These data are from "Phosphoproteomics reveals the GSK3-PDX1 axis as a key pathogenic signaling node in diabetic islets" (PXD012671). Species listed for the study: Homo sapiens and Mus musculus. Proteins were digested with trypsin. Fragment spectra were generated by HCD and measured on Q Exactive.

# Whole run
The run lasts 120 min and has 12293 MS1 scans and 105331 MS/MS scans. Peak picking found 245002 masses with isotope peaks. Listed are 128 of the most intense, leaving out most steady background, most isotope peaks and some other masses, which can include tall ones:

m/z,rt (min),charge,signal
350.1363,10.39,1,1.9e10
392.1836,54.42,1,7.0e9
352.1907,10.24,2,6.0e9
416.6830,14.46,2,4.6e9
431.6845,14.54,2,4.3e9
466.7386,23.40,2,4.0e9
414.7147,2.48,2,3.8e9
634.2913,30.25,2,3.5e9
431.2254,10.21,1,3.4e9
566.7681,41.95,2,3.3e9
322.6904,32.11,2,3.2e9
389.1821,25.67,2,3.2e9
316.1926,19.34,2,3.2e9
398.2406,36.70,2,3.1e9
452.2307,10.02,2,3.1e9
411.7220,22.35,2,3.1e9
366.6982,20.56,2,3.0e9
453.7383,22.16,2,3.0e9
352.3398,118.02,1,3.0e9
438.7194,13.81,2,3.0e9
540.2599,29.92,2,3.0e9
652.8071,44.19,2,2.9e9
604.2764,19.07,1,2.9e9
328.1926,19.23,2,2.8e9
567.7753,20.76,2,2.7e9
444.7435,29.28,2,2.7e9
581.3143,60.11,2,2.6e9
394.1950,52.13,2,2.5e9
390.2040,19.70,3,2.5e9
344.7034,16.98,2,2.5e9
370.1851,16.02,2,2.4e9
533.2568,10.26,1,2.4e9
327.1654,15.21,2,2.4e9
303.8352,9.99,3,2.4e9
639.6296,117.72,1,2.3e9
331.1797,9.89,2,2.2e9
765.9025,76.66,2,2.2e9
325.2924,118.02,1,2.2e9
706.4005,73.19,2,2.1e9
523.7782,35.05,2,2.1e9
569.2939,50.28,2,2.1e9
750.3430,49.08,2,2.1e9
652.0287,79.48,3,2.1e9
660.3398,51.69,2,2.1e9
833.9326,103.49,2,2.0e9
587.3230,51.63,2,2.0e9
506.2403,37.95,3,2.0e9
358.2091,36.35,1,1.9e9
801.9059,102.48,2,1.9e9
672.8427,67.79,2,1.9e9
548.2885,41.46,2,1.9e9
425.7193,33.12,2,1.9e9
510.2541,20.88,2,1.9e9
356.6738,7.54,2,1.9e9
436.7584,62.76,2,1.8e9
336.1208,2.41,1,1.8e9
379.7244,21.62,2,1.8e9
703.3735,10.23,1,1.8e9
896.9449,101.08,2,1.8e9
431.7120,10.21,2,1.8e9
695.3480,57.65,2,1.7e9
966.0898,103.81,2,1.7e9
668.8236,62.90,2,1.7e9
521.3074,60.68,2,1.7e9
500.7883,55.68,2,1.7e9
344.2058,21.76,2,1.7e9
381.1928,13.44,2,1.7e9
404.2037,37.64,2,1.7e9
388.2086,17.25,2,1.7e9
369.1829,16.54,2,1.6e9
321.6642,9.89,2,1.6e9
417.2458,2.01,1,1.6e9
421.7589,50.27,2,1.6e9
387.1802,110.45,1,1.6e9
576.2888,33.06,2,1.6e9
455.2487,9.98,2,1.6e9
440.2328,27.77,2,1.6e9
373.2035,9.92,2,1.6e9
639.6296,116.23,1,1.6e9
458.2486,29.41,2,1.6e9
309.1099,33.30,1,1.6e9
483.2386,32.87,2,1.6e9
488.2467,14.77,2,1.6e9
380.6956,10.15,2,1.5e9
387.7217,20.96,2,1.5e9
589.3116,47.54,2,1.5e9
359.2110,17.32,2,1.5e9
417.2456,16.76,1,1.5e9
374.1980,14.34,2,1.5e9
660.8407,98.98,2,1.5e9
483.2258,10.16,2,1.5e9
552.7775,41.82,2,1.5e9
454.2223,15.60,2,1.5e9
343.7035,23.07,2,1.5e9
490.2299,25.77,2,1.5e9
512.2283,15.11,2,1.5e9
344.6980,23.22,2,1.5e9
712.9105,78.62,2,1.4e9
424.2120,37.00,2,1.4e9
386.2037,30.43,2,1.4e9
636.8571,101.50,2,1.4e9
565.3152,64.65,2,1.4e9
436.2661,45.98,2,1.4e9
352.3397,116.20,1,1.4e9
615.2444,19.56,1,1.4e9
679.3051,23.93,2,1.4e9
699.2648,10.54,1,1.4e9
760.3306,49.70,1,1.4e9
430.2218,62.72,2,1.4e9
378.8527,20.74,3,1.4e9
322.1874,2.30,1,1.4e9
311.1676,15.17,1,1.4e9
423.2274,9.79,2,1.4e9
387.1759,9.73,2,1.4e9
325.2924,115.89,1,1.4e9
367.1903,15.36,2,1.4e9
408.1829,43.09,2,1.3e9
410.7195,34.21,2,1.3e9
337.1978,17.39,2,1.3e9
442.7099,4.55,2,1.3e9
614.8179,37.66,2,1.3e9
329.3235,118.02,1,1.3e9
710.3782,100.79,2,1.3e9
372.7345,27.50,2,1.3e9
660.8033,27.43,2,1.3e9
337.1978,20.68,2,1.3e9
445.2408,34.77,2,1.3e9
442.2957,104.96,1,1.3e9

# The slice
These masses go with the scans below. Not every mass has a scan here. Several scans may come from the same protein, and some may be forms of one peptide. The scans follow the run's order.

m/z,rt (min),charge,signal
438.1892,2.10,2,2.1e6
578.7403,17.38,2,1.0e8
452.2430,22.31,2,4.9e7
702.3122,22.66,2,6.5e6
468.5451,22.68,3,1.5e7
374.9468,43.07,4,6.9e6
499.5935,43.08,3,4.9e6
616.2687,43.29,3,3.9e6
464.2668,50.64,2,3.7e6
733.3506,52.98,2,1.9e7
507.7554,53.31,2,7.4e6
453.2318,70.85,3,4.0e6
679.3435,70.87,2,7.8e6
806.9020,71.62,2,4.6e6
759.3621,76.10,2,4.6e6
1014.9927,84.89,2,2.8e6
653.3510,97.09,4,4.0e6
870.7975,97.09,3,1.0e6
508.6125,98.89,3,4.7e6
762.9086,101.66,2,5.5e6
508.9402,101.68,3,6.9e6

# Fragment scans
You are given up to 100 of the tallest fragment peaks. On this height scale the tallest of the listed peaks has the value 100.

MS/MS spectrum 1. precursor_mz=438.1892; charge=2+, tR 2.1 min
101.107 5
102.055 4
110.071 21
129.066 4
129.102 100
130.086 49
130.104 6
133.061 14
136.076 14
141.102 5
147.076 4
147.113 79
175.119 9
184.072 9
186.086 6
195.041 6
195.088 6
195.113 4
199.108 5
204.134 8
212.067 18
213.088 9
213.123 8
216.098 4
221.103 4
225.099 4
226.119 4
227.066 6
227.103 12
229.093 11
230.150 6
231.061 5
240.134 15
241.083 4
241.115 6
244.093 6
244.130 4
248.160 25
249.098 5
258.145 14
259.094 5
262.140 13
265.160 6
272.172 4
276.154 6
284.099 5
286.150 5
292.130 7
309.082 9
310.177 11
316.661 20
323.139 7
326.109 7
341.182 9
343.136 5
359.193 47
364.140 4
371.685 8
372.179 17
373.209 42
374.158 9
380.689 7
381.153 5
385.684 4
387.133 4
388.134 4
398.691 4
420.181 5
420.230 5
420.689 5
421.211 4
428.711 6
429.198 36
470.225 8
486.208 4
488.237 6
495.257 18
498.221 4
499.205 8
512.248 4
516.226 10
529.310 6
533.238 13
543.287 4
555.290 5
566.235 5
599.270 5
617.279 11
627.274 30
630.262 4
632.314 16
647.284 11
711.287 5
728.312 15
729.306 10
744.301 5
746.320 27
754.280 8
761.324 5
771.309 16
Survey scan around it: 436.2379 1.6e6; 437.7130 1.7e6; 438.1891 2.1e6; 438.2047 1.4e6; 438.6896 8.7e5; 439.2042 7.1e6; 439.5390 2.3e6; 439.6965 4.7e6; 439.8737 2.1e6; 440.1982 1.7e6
Match: NNNC(+57.02)PEK [almost certain]
Annotation:
immonium K: 101.107
immonium E: 102.055
y1-H2O: 129.102
y1-NH3: 130.086
y1-H2O iso1: 130.104
y1: 147.113
b2-NH3: 212.067
b2: 229.093
y2-H2O: 258.145
y2: 276.154
b3-NH3: 326.109
b3: 343.136
y3: 373.209
internal-C(+57.02)PE: 387.133
y4: 533.238
y5-NH3: 630.262
y5: 647.284
y6-NH3: 744.301
y6: 761.324
Likely co-fragmented peptide: KEEEPDK [z=2] - y2 262.140, y3 359.193, y4 488.237, y5 617.279, b6 728.312, y6 746.320

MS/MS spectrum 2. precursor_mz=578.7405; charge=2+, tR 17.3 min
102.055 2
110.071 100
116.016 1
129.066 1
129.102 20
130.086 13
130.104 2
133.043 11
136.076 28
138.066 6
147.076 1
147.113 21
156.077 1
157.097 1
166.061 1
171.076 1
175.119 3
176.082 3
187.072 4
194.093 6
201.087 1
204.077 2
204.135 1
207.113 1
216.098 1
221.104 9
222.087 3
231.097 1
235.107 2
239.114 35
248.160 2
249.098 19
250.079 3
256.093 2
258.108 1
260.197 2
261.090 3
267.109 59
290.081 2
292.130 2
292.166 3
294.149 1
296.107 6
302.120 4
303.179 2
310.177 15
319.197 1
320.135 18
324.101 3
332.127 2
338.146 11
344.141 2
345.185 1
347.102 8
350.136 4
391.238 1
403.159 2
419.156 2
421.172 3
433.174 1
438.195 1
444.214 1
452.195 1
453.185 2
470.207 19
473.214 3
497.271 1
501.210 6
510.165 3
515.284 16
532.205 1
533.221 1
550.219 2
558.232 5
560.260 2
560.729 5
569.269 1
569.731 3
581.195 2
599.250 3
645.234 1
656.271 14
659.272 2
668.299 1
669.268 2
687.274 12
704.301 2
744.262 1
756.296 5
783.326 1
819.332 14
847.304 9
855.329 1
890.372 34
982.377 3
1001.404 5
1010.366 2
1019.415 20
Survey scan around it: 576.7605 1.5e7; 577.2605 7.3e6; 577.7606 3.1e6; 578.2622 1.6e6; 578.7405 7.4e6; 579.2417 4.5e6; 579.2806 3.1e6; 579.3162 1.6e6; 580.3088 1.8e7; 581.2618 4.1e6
Match: HEAYGEC(+57.02)YK [almost certain]
Annotation:
immonium E: 102.055
immonium H: 110.071
y1-H2O: 129.102
y1-NH3: 130.086
y1-H2O iso1: 130.104
immonium C(cam): 133.043
immonium Y: 136.076
y1: 147.113
internal-GE: 187.072
internal-EA: 201.087
internal-AY-CO: 207.113
internal-AY: 235.107
a2: 239.114
b2-H2O: 249.098
b2: 267.109
internal-EC(+57.02): 290.081
internal-AYG: 292.130
y2-H2O: 292.166
internal-C(+57.02)Y-CO: 296.107
y2: 310.177
b3-H2O: 320.135
internal-C(+57.02)Y: 324.101
internal-YGE-H2O: 332.127
b3: 338.146
b6(2+): 344.141
internal-GEC(+57.02): 347.102
internal-YGE: 350.136
internal-EAYG: 421.172
y3-H2O: 452.195
y3-NH3: 453.185
y3: 470.207
a4: 473.214
b4: 501.210
internal-YGEC(+57.02): 510.165
b5: 558.232
prec-H2O(2+): 569.731
y4: 599.250
y5: 656.271
b6-H2O: 669.268
b6: 687.274
y6: 819.332
b7: 847.304
y7: 890.372
a8: 982.377
y8-H2O: 1001.404
b8: 1010.366
y8: 1019.415

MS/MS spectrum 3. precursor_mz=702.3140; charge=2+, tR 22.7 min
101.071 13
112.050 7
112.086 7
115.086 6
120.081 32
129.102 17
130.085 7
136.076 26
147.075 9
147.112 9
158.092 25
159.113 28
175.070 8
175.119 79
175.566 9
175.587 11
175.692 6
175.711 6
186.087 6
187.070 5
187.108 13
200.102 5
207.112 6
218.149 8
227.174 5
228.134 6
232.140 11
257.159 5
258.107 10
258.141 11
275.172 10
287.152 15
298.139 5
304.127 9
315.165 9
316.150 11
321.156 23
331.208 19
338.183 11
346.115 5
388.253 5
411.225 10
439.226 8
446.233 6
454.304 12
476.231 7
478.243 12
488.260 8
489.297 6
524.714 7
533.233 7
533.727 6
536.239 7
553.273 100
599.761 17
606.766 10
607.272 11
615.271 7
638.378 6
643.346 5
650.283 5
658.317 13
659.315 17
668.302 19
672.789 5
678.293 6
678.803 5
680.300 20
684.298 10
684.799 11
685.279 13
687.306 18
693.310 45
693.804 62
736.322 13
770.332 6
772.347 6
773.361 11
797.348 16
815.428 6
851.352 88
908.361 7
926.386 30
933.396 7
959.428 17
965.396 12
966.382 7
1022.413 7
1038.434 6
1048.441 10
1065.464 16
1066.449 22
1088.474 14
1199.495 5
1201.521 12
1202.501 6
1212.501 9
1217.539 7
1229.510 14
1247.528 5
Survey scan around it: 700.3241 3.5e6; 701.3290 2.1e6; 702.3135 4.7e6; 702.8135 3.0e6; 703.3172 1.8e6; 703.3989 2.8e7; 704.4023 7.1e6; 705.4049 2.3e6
Match: SSFREEDNTYR [almost certain]
Annotation:
immonium R-NH3: 112.086
immonium F: 120.081
immonium Y: 136.076
a2: 147.075
y1-NH3: 158.092
b2: 175.070
y1: 175.119
b3-H2O: 304.127
y2-NH3: 321.156
y2: 338.183
y3: 439.226
b4: 478.243
b9-H2O(2+): 524.714
y8-NH3(2+): 533.233
b9(2+): 533.727
y4-NH3: 536.239
y4: 553.273
y9-NH3(2+): 606.766
y9-NH3(2+) iso1: 607.272
y9(2+): 615.271
y5-H2O: 650.283
y5: 668.302
prec-H2O(2+): 693.310
prec-NH3(2+): 693.804
b6: 736.322
y6: 797.348
b7: 851.352
y7-H2O: 908.361
y7: 926.386
b8: 965.396
b9-H2O: 1048.441
y8-NH3: 1065.464
b9: 1066.449
a10: 1201.521
b10-NH3: 1212.501
b10: 1229.510

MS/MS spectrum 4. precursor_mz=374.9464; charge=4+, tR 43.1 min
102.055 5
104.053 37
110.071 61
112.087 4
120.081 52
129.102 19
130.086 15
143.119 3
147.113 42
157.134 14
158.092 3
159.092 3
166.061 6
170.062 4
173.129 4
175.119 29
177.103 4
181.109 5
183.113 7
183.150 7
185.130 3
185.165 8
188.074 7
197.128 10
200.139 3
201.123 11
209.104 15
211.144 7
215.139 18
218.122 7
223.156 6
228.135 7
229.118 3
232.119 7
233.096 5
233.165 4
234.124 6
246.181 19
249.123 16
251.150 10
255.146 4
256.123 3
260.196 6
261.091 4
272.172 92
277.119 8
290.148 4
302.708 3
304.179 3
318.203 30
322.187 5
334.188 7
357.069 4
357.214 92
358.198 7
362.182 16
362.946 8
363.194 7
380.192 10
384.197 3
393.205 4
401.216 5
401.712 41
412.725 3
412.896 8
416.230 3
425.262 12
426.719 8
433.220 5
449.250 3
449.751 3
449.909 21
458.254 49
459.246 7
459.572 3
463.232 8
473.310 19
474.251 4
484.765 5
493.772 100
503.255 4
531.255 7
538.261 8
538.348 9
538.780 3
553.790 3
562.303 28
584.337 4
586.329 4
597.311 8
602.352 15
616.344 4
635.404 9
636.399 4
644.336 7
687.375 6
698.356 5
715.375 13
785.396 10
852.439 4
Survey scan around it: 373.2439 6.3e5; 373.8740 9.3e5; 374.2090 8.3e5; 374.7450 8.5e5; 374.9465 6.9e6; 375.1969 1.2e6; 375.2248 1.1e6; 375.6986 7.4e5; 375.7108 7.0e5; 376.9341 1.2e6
Match: MELHALSTGREPR [almost certain]
Annotation:
immonium E: 102.055
immonium M: 104.053
immonium H: 110.071
immonium R-NH3: 112.087
internal-AL-CO: 157.134
y1-NH3: 158.092
internal-LS-CO: 173.129
y1: 175.119
internal-HA-CO: 181.109
internal-LS-H2O: 183.113
internal-AL: 185.130
internal-LS: 201.123
internal-HA: 209.104
internal-LH-CO: 223.156
a2: 233.096
internal-LH: 251.150
y2-NH3: 255.146
b4(2+): 256.123
b2: 261.091
y2: 272.172
internal-LHA: 322.187
y6(2+): 358.198
internal-ELH-H2O: 362.182
internal-ELH: 380.192
y3: 401.216
y7(2+): 401.712
y11(3+): 412.896
b8-H2O(2+): 433.220
y8-H2O(2+): 449.250
y8-H2O(2+) iso1: 449.751
y8(2+): 458.254
y9-H2O(2+): 484.765
y9(2+): 493.772
y10-NH3(2+): 553.790
y10(2+): 562.303
y5-NH3: 597.311
y6-NH3: 698.356
y7-NH3: 785.396

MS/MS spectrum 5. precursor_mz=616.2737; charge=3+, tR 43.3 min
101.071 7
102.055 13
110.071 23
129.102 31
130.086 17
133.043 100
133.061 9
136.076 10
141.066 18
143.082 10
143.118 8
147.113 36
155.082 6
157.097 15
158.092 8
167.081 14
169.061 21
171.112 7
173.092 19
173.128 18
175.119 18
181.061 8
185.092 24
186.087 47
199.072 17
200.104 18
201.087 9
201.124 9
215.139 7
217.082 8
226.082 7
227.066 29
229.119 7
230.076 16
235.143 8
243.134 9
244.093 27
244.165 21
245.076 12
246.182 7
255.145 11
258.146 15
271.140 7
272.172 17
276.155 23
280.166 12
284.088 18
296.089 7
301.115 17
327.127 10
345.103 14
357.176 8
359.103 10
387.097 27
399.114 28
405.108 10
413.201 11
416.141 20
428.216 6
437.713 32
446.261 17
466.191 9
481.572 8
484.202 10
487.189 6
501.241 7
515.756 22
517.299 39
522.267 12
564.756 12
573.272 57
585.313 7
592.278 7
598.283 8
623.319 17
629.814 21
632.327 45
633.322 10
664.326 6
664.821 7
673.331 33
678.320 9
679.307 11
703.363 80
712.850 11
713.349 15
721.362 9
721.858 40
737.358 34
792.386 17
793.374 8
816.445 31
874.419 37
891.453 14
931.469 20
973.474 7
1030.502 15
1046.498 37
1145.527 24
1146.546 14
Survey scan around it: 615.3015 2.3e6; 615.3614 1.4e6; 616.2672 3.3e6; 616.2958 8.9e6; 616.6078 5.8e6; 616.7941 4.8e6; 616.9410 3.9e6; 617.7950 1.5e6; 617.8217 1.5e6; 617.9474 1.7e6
Match: EDC(+57.02)PSLN(+0.98)GVHNTSYPR [almost certain]
Annotation:
a1: 102.055
immonium H: 110.071
immonium C(cam): 133.043
immonium Y: 136.076
y1-NH3: 158.092
y1: 175.119
a2: 217.082
b2-H2O: 227.066
b2: 245.076
y2-NH3: 255.145
y2: 272.172
b3-H2O: 387.097
b3: 405.108
internal-PSLN(+0.98): 413.201
y7(2+): 437.713
internal-NTSY: 466.191
y13(3+): 481.572
y9(2+): 515.756
y4: 522.267
y10-NH3(2+): 564.756
y10(2+): 573.272
y5: 623.319
y11(2+): 629.814
y12-H2O(2+): 664.326
y12-NH3(2+): 664.821
y12(2+): 673.331
y13-H2O(2+): 712.850
y13-NH3(2+): 713.349
y13(2+): 721.858
y6: 737.358
y7: 874.419
y8: 973.474
y9: 1030.502
y10: 1145.527

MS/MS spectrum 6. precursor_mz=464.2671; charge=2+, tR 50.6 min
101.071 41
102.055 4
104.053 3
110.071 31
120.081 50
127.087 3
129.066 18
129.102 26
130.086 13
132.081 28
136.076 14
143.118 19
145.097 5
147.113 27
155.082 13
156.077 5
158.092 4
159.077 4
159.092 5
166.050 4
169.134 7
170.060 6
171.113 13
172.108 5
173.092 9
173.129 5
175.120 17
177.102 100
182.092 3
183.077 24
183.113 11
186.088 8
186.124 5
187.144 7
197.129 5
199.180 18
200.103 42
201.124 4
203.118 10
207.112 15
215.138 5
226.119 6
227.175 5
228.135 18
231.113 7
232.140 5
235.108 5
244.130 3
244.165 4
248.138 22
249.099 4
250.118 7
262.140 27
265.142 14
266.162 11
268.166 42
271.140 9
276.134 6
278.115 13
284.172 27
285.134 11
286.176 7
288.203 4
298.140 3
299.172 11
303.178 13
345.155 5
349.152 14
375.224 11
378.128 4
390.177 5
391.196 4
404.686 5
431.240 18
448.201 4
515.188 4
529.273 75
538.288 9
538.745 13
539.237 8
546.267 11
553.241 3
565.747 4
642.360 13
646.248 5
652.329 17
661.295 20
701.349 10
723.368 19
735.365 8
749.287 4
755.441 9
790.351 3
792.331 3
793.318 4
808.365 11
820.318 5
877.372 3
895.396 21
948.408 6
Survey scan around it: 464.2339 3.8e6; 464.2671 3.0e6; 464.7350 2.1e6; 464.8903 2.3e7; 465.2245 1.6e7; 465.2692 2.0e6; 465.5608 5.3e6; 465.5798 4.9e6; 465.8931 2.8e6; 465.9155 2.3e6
Match: ATLLPEAGR [almost certain]
Annotation:
immonium E: 102.055
a2: 145.097
b2-H2O: 155.082
y1-NH3: 158.092
b2: 173.092
y1: 175.120
y2: 232.140
y5(2+): 265.142
b3-H2O: 268.166
b3: 286.176
y3: 303.178
y5: 529.273
y6: 642.360
y7: 755.441

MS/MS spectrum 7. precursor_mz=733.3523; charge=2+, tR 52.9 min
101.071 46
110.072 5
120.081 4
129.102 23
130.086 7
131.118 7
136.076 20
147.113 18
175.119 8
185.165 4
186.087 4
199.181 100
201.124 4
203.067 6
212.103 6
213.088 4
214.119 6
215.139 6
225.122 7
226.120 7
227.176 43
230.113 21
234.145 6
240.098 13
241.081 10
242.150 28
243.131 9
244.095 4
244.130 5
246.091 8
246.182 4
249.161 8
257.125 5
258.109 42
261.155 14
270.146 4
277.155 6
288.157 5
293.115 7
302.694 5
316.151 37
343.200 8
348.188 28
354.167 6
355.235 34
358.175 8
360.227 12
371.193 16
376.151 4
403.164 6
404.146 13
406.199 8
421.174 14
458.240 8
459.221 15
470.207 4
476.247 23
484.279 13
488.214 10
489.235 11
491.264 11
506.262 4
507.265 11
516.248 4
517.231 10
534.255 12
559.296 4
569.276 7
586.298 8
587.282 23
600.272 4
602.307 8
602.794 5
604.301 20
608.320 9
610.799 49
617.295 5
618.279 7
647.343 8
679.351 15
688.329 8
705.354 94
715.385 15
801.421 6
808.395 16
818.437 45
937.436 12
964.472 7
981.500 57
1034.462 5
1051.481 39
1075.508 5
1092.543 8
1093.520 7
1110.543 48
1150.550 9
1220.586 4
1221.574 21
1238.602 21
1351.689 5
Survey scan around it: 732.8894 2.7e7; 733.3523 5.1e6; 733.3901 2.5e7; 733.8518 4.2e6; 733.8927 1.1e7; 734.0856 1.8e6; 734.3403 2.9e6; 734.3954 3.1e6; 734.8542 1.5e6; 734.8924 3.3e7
Match: SDLVNEEATGQFR [highly likely]
Annotation:
immonium Q: 101.071
immonium F: 120.081
y1: 175.119
b2: 203.067
a3: 288.157
b3: 316.151
y4: 507.265
y5: 608.320
y6: 679.351
y7: 808.395
y8: 937.436
y9-NH3: 1034.462
y9: 1051.481
y10: 1150.550
Likely co-fragmented peptide: ILQEYITQQSNK [z=2] - y1 147.113, b2 227.176, y2 261.155, y3 348.188, b3 355.235, y4 476.247, b4 484.279, y5 604.301, b5 647.343, y6 705.354, y7 818.437, y8 981.500, y9 1110.543, y10 1238.602, y11 1351.689

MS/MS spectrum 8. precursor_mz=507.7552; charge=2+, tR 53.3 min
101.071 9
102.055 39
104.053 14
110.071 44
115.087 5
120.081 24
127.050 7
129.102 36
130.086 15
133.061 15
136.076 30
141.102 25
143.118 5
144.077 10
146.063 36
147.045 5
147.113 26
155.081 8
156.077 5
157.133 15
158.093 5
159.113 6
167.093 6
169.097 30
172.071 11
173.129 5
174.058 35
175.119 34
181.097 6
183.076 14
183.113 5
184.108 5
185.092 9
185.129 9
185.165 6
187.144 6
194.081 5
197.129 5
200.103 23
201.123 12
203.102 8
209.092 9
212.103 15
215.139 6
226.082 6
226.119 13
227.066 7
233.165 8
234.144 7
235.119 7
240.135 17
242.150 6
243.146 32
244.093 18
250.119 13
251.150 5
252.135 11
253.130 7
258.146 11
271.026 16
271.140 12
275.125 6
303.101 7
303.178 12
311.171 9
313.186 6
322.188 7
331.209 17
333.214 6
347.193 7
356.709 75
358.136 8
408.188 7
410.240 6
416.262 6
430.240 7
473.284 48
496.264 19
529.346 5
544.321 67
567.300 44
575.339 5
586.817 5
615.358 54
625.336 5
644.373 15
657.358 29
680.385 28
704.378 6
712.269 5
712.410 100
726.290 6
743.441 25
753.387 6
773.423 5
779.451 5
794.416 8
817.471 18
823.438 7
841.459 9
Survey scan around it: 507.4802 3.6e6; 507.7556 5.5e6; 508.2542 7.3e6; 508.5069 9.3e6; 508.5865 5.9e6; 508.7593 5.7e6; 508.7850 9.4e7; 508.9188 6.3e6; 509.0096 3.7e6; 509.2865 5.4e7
Match: (+42.01)-MEPAAGIQR [almost certain]
Annotation:
immonium Q: 101.071
immonium E: 102.055
immonium M: 104.053
a1: 146.063
y1-NH3: 158.093
b1: 174.058
y1: 175.119
internal-AAG: 200.103
internal-PAA: 240.135
internal-AGI: 242.150
b2: 303.101
y2: 303.178
internal-AAGI: 313.186
y7(2+): 356.709
internal-PAAGI: 410.240
y3: 416.262
y4: 473.284
y5: 544.321
y6: 615.358
y7: 712.410
y8-H2O: 823.438
y8: 841.459

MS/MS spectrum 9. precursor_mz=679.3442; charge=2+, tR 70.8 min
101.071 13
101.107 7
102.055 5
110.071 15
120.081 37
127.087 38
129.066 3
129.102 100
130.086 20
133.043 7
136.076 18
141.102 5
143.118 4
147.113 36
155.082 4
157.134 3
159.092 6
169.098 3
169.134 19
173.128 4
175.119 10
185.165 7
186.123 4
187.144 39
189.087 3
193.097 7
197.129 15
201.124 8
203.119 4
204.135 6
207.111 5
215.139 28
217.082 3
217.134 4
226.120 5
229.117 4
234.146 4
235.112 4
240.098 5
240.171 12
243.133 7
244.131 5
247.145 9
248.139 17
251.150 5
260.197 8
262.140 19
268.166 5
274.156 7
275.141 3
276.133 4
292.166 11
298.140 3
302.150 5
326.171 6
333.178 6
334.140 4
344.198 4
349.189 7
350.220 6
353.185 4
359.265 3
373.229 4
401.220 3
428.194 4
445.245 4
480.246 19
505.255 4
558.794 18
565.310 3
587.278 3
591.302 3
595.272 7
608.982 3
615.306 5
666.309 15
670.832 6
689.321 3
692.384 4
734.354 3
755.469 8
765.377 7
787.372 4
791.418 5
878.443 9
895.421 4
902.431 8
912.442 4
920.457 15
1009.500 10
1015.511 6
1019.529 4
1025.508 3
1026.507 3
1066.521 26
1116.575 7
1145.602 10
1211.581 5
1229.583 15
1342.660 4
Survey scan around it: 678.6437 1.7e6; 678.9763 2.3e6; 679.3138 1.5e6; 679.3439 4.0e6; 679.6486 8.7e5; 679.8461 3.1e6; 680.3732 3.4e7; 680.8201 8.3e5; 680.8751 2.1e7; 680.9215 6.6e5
Match: KYGPFVADFADK [almost certain]
Annotation:
a1: 101.107
immonium F: 120.081
y1-H2O: 129.102
y1-NH3: 130.086
immonium Y: 136.076
y1: 147.113
y2-H2O: 244.131
y2: 262.140
b2-H2O: 274.156
b2-NH3: 275.141
b2: 292.166
internal-GPF: 302.150
y3: 333.178
internal-ADF: 334.140
internal-PFV: 344.198
b3: 349.189
internal-GPFV: 401.220
y4: 480.246
y9(2+): 505.255
y5: 595.272
y6: 666.309
prec-NH3(2+): 670.832
b6: 692.384
y7: 765.377
b8: 878.443
y8-NH3: 895.421
y8: 912.442
y9: 1009.500
b9: 1025.508
y10: 1066.521
b11: 1211.581
y11: 1229.583
Likely co-fragmented peptide: EIPVESIEEVSK [z=2] - y2 234.146, b2 243.133, y5 591.302, y7 791.418, y8 920.457, y9 1019.529, b9 1026.507, y10 1116.575

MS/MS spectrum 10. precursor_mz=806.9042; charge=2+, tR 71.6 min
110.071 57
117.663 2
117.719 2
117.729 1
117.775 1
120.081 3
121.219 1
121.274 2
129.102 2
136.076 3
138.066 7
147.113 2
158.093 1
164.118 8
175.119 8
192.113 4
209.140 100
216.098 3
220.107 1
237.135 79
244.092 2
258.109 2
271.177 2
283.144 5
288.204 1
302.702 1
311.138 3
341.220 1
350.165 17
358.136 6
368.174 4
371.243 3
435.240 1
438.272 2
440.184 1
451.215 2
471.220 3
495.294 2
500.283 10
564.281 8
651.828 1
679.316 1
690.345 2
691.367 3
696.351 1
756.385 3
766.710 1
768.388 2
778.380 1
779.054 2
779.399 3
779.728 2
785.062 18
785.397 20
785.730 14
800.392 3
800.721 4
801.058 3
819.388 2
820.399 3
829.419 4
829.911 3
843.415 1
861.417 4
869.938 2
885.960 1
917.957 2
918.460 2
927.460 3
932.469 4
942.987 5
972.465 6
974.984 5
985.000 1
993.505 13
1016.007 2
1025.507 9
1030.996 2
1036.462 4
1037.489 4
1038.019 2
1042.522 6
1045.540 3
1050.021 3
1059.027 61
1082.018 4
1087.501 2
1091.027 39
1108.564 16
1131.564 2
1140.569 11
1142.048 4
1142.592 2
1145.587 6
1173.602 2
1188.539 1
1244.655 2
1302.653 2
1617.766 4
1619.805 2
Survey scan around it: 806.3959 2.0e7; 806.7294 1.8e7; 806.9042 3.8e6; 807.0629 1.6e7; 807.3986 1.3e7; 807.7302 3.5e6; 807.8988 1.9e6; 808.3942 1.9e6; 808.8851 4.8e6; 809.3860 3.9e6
Match: YFEQLLEEEREK [highly likely]
Annotation:
immonium F: 120.081
y1-H2O: 129.102
immonium Y: 136.076
y1: 147.113
a2: 283.144
b2: 311.138
b3: 440.184
y10(2+): 651.828
y5: 690.345
y6: 819.388
y7: 932.469
y8: 1045.540
y9: 1173.602
y10: 1302.653

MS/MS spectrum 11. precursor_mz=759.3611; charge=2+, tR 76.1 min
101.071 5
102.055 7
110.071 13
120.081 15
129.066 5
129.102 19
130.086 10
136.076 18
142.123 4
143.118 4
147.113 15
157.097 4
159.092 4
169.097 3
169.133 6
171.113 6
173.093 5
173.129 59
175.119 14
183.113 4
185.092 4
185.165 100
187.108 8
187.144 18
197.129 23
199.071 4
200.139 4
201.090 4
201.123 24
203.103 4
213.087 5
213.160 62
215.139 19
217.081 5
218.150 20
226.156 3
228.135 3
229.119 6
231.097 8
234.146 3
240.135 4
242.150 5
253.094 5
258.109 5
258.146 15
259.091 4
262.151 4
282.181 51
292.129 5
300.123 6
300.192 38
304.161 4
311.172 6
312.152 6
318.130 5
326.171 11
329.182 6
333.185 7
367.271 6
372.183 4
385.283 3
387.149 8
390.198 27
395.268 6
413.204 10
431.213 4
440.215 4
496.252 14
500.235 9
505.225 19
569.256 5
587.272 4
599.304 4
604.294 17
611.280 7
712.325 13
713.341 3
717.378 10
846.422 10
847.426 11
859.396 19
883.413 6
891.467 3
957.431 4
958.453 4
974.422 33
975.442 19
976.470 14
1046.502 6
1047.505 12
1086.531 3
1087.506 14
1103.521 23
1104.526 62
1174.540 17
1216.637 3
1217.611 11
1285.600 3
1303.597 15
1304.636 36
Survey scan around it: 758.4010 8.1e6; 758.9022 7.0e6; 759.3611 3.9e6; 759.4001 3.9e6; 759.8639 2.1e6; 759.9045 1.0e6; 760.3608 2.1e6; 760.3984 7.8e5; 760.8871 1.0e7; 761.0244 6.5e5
Match: LTESLDFTDYASR [almost certain]
Annotation:
immonium E: 102.055
immonium F: 120.081
immonium Y: 136.076
y1: 175.119
a2: 187.144
b2-H2O: 197.129
b2: 215.139
y2: 262.151
internal-TES: 318.130
b3-H2O: 326.171
y3: 333.185
b4-H2O: 413.204
b4: 431.213
y4: 496.252
y5: 611.280
y6: 712.325
y7: 859.396
y8: 974.422
y9: 1087.506
y10: 1174.540

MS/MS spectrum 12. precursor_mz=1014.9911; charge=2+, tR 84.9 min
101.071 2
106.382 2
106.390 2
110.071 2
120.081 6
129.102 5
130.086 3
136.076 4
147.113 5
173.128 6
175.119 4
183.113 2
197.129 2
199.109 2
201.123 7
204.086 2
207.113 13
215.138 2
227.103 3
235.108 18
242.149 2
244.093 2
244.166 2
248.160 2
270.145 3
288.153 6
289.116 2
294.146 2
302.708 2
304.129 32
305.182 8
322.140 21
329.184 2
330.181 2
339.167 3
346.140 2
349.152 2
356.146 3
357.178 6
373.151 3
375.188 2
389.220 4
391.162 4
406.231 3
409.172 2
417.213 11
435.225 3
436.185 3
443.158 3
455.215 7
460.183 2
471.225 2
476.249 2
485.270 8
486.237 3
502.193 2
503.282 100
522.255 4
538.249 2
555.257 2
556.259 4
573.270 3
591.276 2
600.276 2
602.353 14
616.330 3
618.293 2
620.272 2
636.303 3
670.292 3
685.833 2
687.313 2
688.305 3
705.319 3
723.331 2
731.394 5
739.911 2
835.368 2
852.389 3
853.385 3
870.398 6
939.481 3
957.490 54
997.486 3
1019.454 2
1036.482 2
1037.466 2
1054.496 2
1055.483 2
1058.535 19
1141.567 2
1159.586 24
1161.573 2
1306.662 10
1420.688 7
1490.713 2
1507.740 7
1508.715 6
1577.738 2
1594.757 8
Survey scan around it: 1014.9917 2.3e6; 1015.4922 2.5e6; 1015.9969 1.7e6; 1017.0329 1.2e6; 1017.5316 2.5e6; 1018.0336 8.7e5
Match: SFSLSSNFTTPEEVPTGTK [almost certain]
Annotation:
immonium F: 120.081
y1-H2O: 129.102
y1-NH3: 130.086
y1: 147.113
internal-SL-CO: 173.128
internal-SL-H2O: 183.113
internal-VP: 197.129
internal-TP: 199.109
internal-SL: 201.123
a2: 207.113
internal-PE: 227.103
b2: 235.108
y2: 248.160
y3-NH3: 288.153
internal-SSN: 289.116
a3: 294.146
b3-H2O: 304.129
y3: 305.182
b3: 322.140
internal-SNF: 349.152
internal-PEE: 356.146
internal-PTGT: 357.178
internal-SLSS: 375.188
y4: 406.231
b4-H2O: 417.213
b4: 435.225
internal-SSNF: 436.185
internal-PEEV: 455.215
y5-H2O: 485.270
y5: 503.282
b5: 522.255
b6-H2O: 591.276
y6: 602.353
b7-H2O: 705.319
b7: 723.331
y7: 731.394
b8-H2O: 852.389
b8-H2O iso1: 853.385
b8: 870.398
y9-H2O: 939.481
y9: 957.490
y10: 1058.535
y11-H2O: 1141.567
y11: 1159.586
y12: 1306.662
y13: 1420.688
y14-NH3: 1490.713
y14: 1507.740
y15-NH3: 1577.738
y15: 1594.757

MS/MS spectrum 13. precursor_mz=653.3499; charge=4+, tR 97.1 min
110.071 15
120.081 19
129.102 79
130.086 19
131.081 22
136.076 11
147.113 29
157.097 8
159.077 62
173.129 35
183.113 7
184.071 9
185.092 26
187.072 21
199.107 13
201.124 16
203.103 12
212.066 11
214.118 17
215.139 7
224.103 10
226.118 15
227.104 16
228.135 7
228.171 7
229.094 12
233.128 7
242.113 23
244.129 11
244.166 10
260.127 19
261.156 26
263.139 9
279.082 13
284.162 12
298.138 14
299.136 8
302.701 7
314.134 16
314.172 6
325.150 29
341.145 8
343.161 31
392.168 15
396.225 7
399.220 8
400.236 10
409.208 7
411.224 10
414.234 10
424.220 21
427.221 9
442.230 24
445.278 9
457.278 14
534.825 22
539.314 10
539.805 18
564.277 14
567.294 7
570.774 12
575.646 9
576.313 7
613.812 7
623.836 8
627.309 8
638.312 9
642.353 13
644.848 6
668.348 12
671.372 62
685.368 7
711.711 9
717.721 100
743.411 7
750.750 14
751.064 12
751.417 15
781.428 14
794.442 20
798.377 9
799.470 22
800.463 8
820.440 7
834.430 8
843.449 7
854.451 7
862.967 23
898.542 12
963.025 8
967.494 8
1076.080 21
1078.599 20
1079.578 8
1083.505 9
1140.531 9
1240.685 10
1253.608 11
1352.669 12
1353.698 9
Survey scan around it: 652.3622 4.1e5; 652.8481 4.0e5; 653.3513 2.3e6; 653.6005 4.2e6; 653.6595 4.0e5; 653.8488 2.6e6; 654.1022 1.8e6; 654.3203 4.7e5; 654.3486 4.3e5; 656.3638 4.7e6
Match: TGTTVPESIHSFIGDGLVKPEALNK [almost certain]
Annotation:
immonium H: 110.071
immonium F: 120.081
y1-H2O: 129.102
y1-NH3: 130.086
y2(2+): 131.081
y1: 147.113
b2: 159.077
internal-TV-CO: 173.129
internal-TV-H2O: 183.113
internal-TT-H2O: 185.092
internal-PE-CO: 199.107
internal-TV: 201.124
internal-TT: 203.103
internal-PE: 227.104
internal-LN: 228.135
internal-VK: 228.171
b3-H2O: 242.113
y2-NH3: 244.129
b3: 260.127
y2: 261.156
internal-PEA: 298.138
internal-PES: 314.134
internal-EAL: 314.172
b4-H2O: 343.161
y7(2+): 400.236
internal-PEAL: 411.224
y12(3+): 414.234
internal-TVPE: 427.221
b5-H2O: 442.230
y4: 445.278
y10(2+): 534.825
internal-PESIH: 564.277
y16(3+): 575.646
y18(3+): 642.353
y6: 671.372
y19(3+): 685.368
y20(3+): 717.721
y21(3+): 750.750
y15(2+): 794.442
y7: 799.470
y16-NH3(2+): 854.451
y16(2+): 862.967
y8: 898.542
y18(2+): 963.025
y20(2+): 1076.080
y12: 1240.685
b13-H2O: 1352.669

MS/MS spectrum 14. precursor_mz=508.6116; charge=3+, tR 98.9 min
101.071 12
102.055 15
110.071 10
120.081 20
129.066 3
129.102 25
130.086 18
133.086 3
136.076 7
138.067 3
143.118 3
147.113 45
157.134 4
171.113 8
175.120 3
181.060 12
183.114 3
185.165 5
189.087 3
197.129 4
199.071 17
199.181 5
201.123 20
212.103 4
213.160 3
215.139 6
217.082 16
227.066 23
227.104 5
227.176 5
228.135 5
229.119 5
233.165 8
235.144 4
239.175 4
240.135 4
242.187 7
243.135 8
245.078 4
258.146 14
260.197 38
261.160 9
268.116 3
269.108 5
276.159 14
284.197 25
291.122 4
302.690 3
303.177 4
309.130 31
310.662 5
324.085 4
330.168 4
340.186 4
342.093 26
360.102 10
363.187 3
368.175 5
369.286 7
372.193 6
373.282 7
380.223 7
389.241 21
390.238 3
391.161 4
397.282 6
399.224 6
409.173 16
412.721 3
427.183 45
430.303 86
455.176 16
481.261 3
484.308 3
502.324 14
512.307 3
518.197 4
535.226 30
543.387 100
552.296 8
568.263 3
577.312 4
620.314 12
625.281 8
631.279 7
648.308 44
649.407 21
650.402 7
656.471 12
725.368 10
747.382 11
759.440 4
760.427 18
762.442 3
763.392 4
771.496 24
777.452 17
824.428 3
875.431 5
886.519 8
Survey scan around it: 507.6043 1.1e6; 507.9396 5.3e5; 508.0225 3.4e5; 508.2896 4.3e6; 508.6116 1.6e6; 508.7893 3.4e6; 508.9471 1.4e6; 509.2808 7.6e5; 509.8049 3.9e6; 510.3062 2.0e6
Match: NGHPEIVQFLLEK [almost certain]
Annotation:
immonium Q: 101.071
immonium E: 102.055
immonium H: 110.071
immonium F: 120.081
y1-H2O: 129.102
y1-NH3: 130.086
y1: 147.113
y2-H2O: 258.146
b5(2+): 268.116
y2: 276.159
b3-H2O: 291.122
b3: 309.130
internal-PEI: 340.186
y6-H2O(2+): 380.223
y3: 389.241
y4-H2O: 484.308
y4: 502.324
b5-NH3: 518.197
b5: 535.226
a6: 620.314
b6-NH3: 631.279
b6: 648.308
b7: 747.382
y6-H2O: 759.440
y6-NH3: 760.427
y6: 777.452
b8: 875.431

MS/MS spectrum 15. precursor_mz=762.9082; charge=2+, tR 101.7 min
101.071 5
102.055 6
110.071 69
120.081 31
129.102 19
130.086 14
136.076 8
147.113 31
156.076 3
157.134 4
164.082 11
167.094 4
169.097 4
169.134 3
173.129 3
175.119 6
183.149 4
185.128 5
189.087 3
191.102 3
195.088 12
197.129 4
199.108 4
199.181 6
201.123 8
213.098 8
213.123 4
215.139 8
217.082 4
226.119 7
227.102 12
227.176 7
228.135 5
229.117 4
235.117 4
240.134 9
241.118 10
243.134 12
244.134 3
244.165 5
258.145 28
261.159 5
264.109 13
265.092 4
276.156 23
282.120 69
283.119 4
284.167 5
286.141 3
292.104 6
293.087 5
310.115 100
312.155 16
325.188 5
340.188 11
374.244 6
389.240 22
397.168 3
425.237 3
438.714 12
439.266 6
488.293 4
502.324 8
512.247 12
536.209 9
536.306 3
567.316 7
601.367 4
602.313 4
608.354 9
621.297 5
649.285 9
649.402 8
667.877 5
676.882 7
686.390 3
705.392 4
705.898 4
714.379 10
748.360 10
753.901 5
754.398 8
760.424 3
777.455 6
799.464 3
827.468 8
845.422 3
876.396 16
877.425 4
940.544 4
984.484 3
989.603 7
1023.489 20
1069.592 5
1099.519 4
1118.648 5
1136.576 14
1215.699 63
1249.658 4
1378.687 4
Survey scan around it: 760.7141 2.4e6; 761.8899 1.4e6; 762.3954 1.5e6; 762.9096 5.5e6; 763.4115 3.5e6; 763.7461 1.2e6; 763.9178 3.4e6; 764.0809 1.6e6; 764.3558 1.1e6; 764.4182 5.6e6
Compared with scan 14, the neutral mass is about 0.99 Da heavier. Recurring here: that scan's y1, y2, y3, y4 and y6. Shifted by that mass: scan 14's b3 to 310.115, b5 to 536.209, b7 to 748.360.
Match: N(+0.98)GHPEIVQFLLEK [almost certain]
Annotation:
immonium Q: 101.071
immonium E: 102.055
immonium H: 110.071
immonium F: 120.081
y1-H2O: 129.102
y1-NH3: 130.086
y1: 147.113
internal-GH-CO: 167.094
internal-GH: 195.088
internal-PE-CO: 199.108
internal-LL-CO: 199.181
internal-EI-CO: 215.139
internal-PE: 227.102
internal-LL: 227.176
internal-VQ: 228.135
internal-HP: 235.117
internal-EI: 243.134
y2-H2O: 258.145
internal-FL: 261.159
y2: 276.156
a3: 282.120
b3-H2O: 292.104
b3-NH3: 293.087
b3: 310.115
internal-PEI: 340.188
internal-FLL: 374.244
y3: 389.240
b8(2+): 438.714
y4: 502.324
b9(2+): 512.247
b5: 536.209
internal-PEIVQ: 567.316
y10(2+): 608.354
y11-H2O(2+): 667.877
y11(2+): 676.882
y12(2+): 705.392
y12(2+) iso1: 705.898
internal-PEIVQF: 714.379
b7: 748.360
prec-H2O(2+): 753.901
prec-NH3(2+): 754.398
y6-NH3: 760.424
y6: 777.455
y8: 989.603
b9: 1023.489
y9: 1118.648
b10: 1136.576
y10: 1215.699
b11: 1249.658
b12: 1378.687

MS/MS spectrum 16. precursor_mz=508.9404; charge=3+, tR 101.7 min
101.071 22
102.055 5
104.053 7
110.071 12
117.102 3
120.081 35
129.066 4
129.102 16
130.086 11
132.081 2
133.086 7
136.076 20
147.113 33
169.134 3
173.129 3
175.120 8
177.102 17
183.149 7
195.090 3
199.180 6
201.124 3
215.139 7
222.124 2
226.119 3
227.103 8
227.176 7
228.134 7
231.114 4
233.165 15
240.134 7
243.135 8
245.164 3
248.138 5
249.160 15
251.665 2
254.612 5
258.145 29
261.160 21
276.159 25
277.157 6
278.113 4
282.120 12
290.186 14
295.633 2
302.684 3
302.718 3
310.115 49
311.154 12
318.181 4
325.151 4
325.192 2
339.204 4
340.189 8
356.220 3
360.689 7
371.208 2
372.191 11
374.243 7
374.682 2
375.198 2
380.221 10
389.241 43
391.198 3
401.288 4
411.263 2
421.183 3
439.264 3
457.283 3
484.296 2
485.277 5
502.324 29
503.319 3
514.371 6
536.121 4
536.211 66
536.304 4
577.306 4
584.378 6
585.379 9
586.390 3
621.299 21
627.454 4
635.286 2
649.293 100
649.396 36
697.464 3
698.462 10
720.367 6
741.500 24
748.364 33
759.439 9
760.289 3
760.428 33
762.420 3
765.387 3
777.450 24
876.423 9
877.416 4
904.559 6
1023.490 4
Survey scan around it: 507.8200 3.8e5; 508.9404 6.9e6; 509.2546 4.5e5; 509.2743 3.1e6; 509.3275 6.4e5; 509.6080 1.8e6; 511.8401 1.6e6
Same neutral mass as scan 15, at another charge and at about the same time. The peaks in common include scan 15's b5, b7, b9, y1, y2, y3, y4 and y6.
Match: N(+0.98)GHPEIVQFLLEK [almost certain]
Annotation:
immonium Q: 101.071
immonium E: 102.055
immonium H: 110.071
immonium F: 120.081
y1-H2O: 129.102
y1-NH3: 130.086
y1: 147.113
internal-GH: 195.090
internal-LL-CO: 199.180
internal-EI-CO: 215.139
internal-PE: 227.103
internal-LL: 227.176
internal-VQ: 228.134
internal-FL-CO: 233.165
internal-EI: 243.135
y4(2+): 251.665
y2-H2O: 258.145
internal-FL: 261.160
y2: 276.159
a3: 282.120
b3: 310.115
b6(2+): 325.151
internal-PEI: 340.189
internal-LLE: 356.220
internal-FLL: 374.243
b7(2+): 374.682
y6-H2O(2+): 380.221
y3: 389.241
internal-GHPE: 421.183
y4: 502.324
b5: 536.211
a6: 621.299
b6: 649.293
y5: 649.396
a7: 720.367
b7: 748.364
y6-H2O: 759.439
y6-NH3: 760.428
y6: 777.450
b8: 876.423
b9: 1023.490

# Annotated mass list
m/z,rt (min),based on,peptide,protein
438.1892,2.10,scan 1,NNNC(+57.02)PEK,COL6A2
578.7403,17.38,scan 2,HEAYGEC(+57.02)YK,COL6A2
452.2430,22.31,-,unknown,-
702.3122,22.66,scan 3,SSFREEDNTYR,AP1G1
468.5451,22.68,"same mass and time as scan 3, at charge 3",SSFREEDNTYR,AP1G1
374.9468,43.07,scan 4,MELHALSTGREPR,PSMB10
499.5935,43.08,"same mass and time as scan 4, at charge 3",MELHALSTGREPR,PSMB10
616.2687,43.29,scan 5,EDC(+57.02)PSLN(+0.98)GVHNTSYPR,NUDT12
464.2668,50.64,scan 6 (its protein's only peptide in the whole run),ATLLPEAGR,PRR15 (rests on one peptide)
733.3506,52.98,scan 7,SDLVNEEATGQFR,CEACAM5
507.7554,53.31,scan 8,(+42.01)-MEPAAGIQR,TMEM163
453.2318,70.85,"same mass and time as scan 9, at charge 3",KYGPFVADFADK,ATP5PB
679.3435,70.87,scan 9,KYGPFVADFADK,ATP5PB
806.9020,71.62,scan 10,YFEQLLEEEREK,P4HA2
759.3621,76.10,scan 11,LTESLDFTDYASR,MTOR
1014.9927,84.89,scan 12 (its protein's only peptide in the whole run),SFSLSSNFTTPEEVPTGTK,ZKSCAN1 (rests on one peptide)
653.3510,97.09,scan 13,TGTTVPESIHSFIGDGLVKPEALNK,MTOR
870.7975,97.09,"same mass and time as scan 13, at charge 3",TGTTVPESIHSFIGDGLVKPEALNK,MTOR
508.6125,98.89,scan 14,NGHPEIVQFLLEK,NUDT12
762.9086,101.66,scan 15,N(+0.98)GHPEIVQFLLEK,NUDT12
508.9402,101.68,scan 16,N(+0.98)GHPEIVQFLLEK,NUDT12

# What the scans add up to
- Scans 1 and 2: 2 peptides of Collagen alpha-2(VI) chain (COL6A2, P12110). These scans cover residues 34-40 and 240-248 of its 1019 residues.
- Scans 5, 14, 15 and 16: 2 peptides of NAD-capped RNA hydrolase NUDT12 (NUDT12, Q9BQG2). These scans cover residues 56-68 and 305-320 of its 462 residues.
- Scans 11 and 13: 2 peptides of Serine/threonine-protein kinase mTOR (MTOR, P42345). These scans cover residues 1142-1154 and 2471-2495 of its 2549 residues.